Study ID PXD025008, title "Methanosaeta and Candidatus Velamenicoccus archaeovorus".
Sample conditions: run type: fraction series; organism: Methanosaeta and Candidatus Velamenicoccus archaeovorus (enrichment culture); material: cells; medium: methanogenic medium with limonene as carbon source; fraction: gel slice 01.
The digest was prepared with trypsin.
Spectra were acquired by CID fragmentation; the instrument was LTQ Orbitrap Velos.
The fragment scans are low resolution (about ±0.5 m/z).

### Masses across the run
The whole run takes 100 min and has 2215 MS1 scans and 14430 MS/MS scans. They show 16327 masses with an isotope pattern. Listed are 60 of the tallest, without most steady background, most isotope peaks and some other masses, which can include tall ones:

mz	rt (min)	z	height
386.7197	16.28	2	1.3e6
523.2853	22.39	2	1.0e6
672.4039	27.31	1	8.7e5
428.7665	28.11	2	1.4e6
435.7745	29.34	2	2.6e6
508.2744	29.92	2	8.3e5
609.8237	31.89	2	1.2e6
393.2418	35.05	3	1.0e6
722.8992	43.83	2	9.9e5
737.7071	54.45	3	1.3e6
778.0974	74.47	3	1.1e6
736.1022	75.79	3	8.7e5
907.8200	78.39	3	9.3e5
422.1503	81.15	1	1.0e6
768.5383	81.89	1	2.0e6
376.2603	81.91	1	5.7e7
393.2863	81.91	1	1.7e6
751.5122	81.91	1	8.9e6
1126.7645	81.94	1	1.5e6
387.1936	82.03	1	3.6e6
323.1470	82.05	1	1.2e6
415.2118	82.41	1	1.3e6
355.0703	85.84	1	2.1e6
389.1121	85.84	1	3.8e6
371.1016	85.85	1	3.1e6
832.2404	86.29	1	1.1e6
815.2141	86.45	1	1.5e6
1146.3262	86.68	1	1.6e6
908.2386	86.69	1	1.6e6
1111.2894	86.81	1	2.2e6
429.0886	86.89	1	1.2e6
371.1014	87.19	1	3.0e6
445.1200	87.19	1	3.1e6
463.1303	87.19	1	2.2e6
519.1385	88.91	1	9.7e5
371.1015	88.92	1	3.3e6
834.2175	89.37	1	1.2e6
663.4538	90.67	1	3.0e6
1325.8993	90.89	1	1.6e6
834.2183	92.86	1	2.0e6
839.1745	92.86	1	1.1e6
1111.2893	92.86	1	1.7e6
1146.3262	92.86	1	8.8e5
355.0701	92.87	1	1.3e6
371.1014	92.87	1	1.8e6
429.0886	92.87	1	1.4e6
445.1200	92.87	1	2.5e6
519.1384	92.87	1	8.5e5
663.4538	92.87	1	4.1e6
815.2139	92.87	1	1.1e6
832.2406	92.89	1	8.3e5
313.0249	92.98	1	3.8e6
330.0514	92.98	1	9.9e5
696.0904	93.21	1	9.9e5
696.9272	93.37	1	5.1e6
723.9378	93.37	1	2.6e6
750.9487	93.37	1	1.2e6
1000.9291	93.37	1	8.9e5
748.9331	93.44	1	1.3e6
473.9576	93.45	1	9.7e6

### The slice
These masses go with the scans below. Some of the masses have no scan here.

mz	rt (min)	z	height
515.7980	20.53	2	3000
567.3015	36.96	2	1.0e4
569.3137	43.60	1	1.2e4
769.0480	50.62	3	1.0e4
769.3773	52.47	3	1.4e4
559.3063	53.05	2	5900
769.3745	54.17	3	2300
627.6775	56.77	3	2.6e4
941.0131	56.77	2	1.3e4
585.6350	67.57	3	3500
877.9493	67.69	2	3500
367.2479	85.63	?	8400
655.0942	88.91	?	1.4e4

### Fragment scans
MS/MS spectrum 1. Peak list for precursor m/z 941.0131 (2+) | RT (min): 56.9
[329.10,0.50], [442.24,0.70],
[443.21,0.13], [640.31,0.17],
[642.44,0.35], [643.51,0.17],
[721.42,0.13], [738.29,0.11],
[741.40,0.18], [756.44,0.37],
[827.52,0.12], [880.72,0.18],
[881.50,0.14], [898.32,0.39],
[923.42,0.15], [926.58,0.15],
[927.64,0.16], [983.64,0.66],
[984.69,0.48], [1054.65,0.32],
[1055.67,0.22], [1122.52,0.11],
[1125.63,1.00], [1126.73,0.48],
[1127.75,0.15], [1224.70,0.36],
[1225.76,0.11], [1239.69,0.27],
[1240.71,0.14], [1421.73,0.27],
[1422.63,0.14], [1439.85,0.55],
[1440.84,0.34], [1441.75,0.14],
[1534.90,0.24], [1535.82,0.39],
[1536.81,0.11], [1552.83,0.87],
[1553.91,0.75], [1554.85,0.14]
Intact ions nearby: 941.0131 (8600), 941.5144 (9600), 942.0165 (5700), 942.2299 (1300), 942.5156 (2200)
Matched peaks:
b4 or y3 329.10
y4 442.24
y4 13C 443.21
b7-NH3 640.31
y6 642.44
y6 13C 643.51
b8-H2O 738.29
y7 741.40
b8 756.44
b9 827.52
b10 898.32
y9 926.58
y10 983.64
y10 13C 984.69
y11 1054.65
y11 13C 1055.67
b13-H2O 1122.52
y12 1125.63
y12 13C 1126.73
y13 1224.70
y13 13C 1225.76
b14 1239.69
b14 13C 1240.71
b16-H2O 1421.73
b16-H2O 13C 1422.63
b16 1439.85
b16 13C 1440.84
y16-H2O or b17-H2O 1534.90
b17-NH3 or y16-NH3 1535.82
y16 1552.83
y16 13C 1553.91
Proposed sequence: GDVGTNLVAAGGQVSILPGR
Assignment confidence: 99%
Next best: n/a

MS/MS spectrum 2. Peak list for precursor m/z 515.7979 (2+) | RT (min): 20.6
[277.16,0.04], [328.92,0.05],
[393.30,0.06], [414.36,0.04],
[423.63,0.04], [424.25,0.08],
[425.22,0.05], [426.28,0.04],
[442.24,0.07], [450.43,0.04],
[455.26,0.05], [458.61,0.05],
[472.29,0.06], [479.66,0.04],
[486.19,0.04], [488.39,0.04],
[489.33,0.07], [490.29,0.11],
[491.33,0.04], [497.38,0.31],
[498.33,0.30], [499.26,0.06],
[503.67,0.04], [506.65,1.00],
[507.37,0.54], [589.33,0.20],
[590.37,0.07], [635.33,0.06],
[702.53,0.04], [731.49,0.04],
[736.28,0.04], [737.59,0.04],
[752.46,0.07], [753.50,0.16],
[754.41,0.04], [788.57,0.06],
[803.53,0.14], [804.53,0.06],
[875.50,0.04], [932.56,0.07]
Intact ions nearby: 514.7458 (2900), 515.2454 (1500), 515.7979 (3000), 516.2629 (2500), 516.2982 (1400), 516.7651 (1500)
Matched peaks:
b4-H2O 424.25
b4 442.24
y4-H2O 472.29
y4 490.29
y4 13C 491.33
precursor-H2O(2+) 506.65
y5 589.33
y5 13C 590.37
y6 702.53
b7-H2O 752.46
b7-NH3 753.50
b7-NH3 13C 754.41
y7 803.53
y7 13C 804.53
Proposed sequence: LNTIVTQNK
Assignment confidence: 99%
Next best: n/a

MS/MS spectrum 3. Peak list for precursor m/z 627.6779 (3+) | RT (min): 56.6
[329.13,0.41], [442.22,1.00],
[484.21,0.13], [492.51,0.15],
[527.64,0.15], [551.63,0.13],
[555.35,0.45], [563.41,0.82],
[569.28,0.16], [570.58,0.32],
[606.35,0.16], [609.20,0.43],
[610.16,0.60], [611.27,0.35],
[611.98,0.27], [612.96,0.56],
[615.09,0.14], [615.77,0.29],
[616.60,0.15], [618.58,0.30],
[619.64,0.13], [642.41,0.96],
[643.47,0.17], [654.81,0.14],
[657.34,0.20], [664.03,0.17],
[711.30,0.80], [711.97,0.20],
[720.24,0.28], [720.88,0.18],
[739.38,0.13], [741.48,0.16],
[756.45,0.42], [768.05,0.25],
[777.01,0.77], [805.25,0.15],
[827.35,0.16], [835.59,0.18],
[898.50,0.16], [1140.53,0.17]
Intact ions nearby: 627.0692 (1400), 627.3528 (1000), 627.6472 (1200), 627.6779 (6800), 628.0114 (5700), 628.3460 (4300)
Same neutral mass as scan 1, in a different charge state and at about the same time. Recurring here: that scan's b8, b9, b10, y4, y6 and y7.
Matched peaks:
b4 or y3 329.13
y4 442.22
y10(2+) 492.51
y11(2+) 527.64
y5 555.35
y12(2+) 563.41
b13(2+) 570.58
y13(2+) 612.96
y6 642.41
y6 13C 643.47
b15-H2O(2+) 654.81
b7 657.34
b15(2+) 664.03
b16-H2O(2+) 711.30
b16(2+) 720.24
b8-NH3 739.38
y7 741.48
b8 756.45
b17-H2O(2+) or y16-H2O(2+) 768.05
b17(2+) or y16(2+) 777.01
y17(2+) 805.25
b9 827.35
b10 898.50
b13 1140.53
Proposed sequence: GDVGTNLVAAGGQVSILPGR
Assignment confidence: 99%
Next best: n/a

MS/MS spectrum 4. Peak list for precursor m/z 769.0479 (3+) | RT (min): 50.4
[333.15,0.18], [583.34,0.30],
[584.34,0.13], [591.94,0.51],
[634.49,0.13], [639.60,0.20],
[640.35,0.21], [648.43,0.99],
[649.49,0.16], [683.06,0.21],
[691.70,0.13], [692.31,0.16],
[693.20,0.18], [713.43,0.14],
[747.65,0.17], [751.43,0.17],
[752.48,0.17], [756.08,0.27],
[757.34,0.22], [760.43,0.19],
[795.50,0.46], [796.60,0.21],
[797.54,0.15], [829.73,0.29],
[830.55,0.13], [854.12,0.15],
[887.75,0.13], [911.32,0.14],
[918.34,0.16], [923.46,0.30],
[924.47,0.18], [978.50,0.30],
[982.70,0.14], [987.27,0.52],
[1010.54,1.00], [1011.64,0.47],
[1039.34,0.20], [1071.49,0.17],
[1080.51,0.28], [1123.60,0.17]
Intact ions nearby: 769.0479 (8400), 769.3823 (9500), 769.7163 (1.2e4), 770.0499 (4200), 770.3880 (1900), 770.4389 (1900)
Matched peaks:
y3 333.15
b10(2+) 591.94
y6 or b11(2+) 648.43
b12(2+) 692.31
y18(3+) 693.20
b6 713.43
b13(2+) 756.08
y7 795.50
y7 13C 796.60
b14(2+) 829.73
y15(2+) 854.12
y16(2+) 918.34
y8 923.46
b17(2+) 987.27
y9 1010.54
y9 13C 1011.64
y18(2+) 1039.34
b19(2+) 1080.51
y10 1123.60
Proposed sequence: DLNQKNPNEEISQFDSISVK
Assignment confidence: 99%
Next best: n/a

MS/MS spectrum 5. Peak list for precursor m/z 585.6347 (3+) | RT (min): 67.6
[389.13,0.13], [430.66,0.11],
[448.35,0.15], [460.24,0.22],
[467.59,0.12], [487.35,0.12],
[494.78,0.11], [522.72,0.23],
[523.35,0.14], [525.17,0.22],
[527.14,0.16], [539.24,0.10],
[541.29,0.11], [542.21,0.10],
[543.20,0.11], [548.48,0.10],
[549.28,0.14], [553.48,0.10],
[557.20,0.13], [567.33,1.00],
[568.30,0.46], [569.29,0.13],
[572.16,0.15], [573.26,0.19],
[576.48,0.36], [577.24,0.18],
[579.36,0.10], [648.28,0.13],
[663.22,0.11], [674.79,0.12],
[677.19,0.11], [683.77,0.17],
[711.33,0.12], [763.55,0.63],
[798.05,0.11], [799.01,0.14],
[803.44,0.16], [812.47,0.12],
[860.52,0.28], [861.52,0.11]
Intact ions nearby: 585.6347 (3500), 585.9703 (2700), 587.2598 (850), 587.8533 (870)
Matched peaks:
y3 389.13
b10(2+) 448.35
y4 460.24
y9(2+) 487.35
y10(2+) 522.72
y5 573.26
b14(2+) 648.28
b15(2+) 683.77
b8 711.33
y15(2+) 763.55
y16(2+) 799.01
y7 803.44
y8 860.52
y8 13C 861.52
Proposed sequence: GTAPGDLVALGDDIADVR
Assignment confidence: 99%
Next best: n/a

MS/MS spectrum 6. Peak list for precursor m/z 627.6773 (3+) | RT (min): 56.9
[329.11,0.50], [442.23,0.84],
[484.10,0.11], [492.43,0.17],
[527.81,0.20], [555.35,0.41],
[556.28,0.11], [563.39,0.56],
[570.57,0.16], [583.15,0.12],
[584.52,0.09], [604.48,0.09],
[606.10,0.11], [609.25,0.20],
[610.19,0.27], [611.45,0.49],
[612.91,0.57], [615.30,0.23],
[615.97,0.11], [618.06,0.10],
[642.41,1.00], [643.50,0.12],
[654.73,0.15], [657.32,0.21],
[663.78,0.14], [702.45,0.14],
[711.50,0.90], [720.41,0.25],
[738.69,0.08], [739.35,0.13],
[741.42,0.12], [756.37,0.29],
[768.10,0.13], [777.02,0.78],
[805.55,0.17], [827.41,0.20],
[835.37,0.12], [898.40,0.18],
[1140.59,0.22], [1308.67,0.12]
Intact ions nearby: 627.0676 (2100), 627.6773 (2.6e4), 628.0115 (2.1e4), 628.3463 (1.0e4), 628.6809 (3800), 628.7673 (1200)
The same neutral mass as scan 1, at another charge and at about the same time. Recurring here: that scan's b8, b9, b10, y4, y6 and y7.
Matched peaks:
b4 or y3 329.11
y4 442.23
y10(2+) 492.43
y11(2+) 527.81
y5 555.35
y5 13C 556.28
y12(2+) 563.39
b14-H2O(2+) 611.45
y13(2+) 612.91
y6 642.41
y6 13C 643.50
b15-H2O(2+) 654.73
b7 657.32
b15(2+) 663.78
b16-H2O(2+) 711.50
b16(2+) 720.41
b8-NH3 739.35
y7 741.42
b8 756.37
b17-H2O(2+) or y16-H2O(2+) 768.10
b17(2+) or y16(2+) 777.02
y17(2+) 805.55
b9 827.41
b10 898.40
b13 1140.59
b15-H2O 1308.67
Proposed sequence: GDVGTNLVAAGGQVSILPGR
Assignment confidence: 99%
Next best: n/a

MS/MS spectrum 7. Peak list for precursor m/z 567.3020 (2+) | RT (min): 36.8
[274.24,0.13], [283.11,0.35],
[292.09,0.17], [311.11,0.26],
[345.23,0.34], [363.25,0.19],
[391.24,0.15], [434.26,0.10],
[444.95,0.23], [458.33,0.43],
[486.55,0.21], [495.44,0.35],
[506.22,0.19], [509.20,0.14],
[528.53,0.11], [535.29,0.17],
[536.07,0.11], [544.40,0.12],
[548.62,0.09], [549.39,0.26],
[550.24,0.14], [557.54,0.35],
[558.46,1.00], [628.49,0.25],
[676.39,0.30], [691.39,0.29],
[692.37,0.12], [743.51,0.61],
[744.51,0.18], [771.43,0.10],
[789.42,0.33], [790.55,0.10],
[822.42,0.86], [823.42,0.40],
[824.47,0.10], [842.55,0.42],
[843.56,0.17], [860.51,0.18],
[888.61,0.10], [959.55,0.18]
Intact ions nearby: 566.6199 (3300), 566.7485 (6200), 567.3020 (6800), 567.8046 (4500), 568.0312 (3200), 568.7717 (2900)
Matched peaks:
y2 274.24
b3 292.09
y3 345.23
a4 363.25
b4 391.24
y4 458.33
y9(2+) 495.44
b5 506.22
y5 557.54
precursor-H2O(2+) 558.46
y6 628.49
b7 676.39
y7 743.51
y7 13C 744.51
b8-H2O 771.43
b8 789.42
b8 13C 790.55
y8 842.55
y8 13C 843.56
b9 860.51
b10 959.55
Proposed sequence: SGM(ox)VDAVLAVR
Assignment confidence: 99%
Next best: n/a

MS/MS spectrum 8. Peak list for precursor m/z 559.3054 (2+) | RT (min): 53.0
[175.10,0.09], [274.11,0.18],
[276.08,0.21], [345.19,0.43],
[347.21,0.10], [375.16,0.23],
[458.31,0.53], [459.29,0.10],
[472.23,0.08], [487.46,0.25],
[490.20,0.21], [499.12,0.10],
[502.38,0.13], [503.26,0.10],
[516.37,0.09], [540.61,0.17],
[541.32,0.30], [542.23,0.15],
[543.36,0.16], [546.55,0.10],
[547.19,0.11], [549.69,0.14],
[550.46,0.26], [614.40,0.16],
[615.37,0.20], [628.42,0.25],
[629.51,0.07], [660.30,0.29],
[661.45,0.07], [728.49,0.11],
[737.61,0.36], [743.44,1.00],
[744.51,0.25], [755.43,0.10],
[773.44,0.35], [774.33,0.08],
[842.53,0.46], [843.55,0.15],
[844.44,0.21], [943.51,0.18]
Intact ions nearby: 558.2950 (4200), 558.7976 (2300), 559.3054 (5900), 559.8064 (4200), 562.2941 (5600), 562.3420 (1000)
Against scan 7, the neutral mass is about 15.99 Da lighter. Shared peaks include that scan's y2, y3, y4, y6, y7 and y8. Moved by the same mass: that scan's b3 to 276.08, b4 to 375.16, b5 to 490.20, b7 to 660.30, b8 to 773.44.
Matched peaks:
y1 175.10
y2 274.11
b3 276.08
y3 345.19
a4 347.21
b4 375.16
y4 458.31
y4 13C 459.29
b5-H2O 472.23
y9(2+) 487.46
b5 490.20
precursor-H2O(2+) 550.46
y6 628.42
y6 13C 629.51
b7 660.30
b7 13C 661.45
y7 743.44
y7 13C 744.51
b8-H2O 755.43
b8 773.44
b8 13C 774.33
y8 842.53
y8 13C 843.55
b9 844.44
b10 943.51
Proposed sequence: SGMVDAVLAVR
Assignment confidence: 99%
Next best: n/a

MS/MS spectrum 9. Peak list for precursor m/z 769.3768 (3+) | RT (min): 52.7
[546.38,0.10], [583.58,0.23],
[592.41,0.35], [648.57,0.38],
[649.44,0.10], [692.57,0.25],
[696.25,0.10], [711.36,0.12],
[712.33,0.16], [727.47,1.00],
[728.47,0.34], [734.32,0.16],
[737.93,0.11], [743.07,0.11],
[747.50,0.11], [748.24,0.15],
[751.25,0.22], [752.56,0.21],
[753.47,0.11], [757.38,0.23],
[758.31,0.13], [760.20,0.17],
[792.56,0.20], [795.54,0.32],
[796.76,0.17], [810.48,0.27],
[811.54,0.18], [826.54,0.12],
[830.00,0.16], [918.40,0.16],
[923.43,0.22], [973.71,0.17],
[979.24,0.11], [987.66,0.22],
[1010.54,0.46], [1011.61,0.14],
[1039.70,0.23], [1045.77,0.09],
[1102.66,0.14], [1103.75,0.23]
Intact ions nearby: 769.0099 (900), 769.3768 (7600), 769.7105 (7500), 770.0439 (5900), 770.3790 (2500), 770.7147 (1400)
Relative to scan 4, this peptide measures about 0.99 Da heavier. The peaks in common include scan 4's b12(2+), b14(2+), b17(2+), y7, y8, y9, y16(2+) and y18(2+).
Matched peaks:
b10(2+) 592.41
y6 648.57
y6 13C 649.44
b12(2+) 692.57
y7 795.54
b14(2+) 830.00
y16(2+) 918.40
y8 923.43
b17(2+) 987.66
y9 1010.54
y9 13C 1011.61
y18(2+) 1039.70
Proposed sequence: DLNQKN(deam)PNEEISQFDSISVK
Assignment confidence: 60%
Next best: DLN(deam)QKNPNEEISQFDSISVK (confidence 20%); DLNQKNPN(deam)EEISQFDSISVK (confidence 10%); DLNQ(deam)KNPNEEISQFDSISVK (confidence 5%)
Same sequence; the site is what is uncertain.

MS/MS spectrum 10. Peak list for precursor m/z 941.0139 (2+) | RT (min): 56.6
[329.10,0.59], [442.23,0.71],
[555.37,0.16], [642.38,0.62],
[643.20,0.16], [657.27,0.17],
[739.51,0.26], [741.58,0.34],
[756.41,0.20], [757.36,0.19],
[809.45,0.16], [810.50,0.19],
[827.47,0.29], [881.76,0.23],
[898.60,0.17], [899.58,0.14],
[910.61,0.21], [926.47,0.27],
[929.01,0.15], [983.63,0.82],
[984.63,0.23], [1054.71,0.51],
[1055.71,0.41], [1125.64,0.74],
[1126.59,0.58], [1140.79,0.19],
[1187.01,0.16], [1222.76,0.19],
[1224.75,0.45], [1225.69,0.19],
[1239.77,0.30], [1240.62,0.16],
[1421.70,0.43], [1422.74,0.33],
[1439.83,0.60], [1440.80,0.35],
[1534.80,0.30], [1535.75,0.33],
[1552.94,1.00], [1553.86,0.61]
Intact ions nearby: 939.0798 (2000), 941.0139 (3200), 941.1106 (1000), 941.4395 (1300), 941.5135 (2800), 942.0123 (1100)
Same neutral mass as scan 3, in a different charge state and at about the same time. Recurring here: scan 3's b8, b9, b10, b13, y4, y5, y6 and y7.
Matched peaks:
b4 or y3 329.10
y4 442.23
y5 555.37
y6 642.38
y6 13C 643.20
b7 657.27
b8-NH3 739.51
y7 741.58
b8 756.41
b9-H2O 809.45
b9-NH3 810.50
b9 827.47
b10 898.60
y9 926.47
y10 983.63
y10 13C 984.63
y11 1054.71
y11 13C 1055.71
y12 1125.64
y12 13C 1126.59
b13 1140.79
b14-NH3 1222.76
y13 1224.75
y13 13C 1225.69
b14 1239.77
b14 13C 1240.62
b16-H2O 1421.70
b16-H2O 13C 1422.74
b16 1439.83
b16 13C 1440.80
b17-H2O or y16-H2O 1534.80
y16 1552.94
y16 13C 1553.86
Proposed sequence: GDVGTNLVAAGGQVSILPGR
Assignment confidence: 99%
Next best: n/a

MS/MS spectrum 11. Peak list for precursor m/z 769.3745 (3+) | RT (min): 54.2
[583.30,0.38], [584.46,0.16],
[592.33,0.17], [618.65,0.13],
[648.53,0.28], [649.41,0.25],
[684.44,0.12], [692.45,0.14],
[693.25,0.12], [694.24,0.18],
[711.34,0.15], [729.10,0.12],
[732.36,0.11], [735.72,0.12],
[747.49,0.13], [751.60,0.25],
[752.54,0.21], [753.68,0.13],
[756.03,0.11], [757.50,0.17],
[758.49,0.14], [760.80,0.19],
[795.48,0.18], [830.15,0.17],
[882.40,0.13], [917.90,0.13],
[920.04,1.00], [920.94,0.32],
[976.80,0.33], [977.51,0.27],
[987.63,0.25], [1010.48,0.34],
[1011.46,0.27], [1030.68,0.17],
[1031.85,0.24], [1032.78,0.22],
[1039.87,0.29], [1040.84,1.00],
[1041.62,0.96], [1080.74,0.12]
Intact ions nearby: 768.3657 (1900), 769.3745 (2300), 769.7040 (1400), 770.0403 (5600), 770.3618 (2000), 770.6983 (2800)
Matched peaks:
b10-H2O(2+) or b5-NH3 583.30
b10(2+) 592.33
y6 648.53
b12(2+) 692.45
y7 795.48
b14(2+) 830.15
b17(2+) 987.63
y9 1010.48
y9 13C 1011.46
y18(2+) 1039.87
b19(2+) 1080.74
Proposed sequence: DLN(deam)QKNPNEEISQFDSISVK
Assignment confidence: 45%
Next best: DLNQ(deam)KNPNEEISQFDSISVK (confidence 10%); DLNQKN(deam)PNEEISQFDSISVK (confidence 10%); DLNQKNPN(deam)EEISQFDSISVK (confidence 10%)
Same sequence; the site is what is uncertain.

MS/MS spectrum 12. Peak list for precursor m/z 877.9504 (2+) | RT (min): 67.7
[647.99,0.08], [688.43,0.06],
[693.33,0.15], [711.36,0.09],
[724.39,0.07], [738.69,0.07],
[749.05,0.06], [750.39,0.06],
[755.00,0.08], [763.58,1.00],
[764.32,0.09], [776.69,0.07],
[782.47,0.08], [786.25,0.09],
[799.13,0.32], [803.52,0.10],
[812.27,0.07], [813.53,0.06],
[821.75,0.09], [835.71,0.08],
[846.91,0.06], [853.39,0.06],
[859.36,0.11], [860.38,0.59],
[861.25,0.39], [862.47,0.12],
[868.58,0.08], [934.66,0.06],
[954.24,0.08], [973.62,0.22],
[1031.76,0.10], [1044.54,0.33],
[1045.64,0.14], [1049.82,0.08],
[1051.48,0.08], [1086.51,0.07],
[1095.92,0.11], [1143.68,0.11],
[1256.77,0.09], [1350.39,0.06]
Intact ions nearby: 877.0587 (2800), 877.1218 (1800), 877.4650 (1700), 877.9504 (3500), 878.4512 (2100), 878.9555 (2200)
Same neutral mass as scan 5, at another charge and at about the same time. Recurring here: that scan's b8, y7, y8, y15(2+) and y16(2+).
Matched peaks:
y6 688.43
b8-H2O 693.33
b8 711.36
y15(2+) 763.58
b9-H2O 764.32
b9 782.47
y16(2+) 799.13
y7 803.52
y8 860.38
y8 13C 861.25
b11-H2O 934.66
y9 973.62
y10 1044.54
y10 13C 1045.64
y11 1143.68
y12 1256.77
Proposed sequence: GTAPGDLVALGDDIADVR
Assignment confidence: 99%
Next best: n/a

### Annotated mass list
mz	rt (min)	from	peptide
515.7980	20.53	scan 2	LNTIVTQNK
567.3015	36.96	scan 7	SGM(ox)VDAVLAVR
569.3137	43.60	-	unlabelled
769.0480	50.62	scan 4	DLNQKNPNEEISQFDSISVK
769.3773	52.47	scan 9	DLNQKN(deam)PNEEISQFDSISVK (site uncertain)
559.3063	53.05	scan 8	SGMVDAVLAVR
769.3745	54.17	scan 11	DLN(deam)QKNPNEEISQFDSISVK (only a guess)
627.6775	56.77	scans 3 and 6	GDVGTNLVAAGGQVSILPGR
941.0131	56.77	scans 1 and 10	GDVGTNLVAAGGQVSILPGR
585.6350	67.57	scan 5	GTAPGDLVALGDDIADVR
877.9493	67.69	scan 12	GTAPGDLVALGDDIADVR
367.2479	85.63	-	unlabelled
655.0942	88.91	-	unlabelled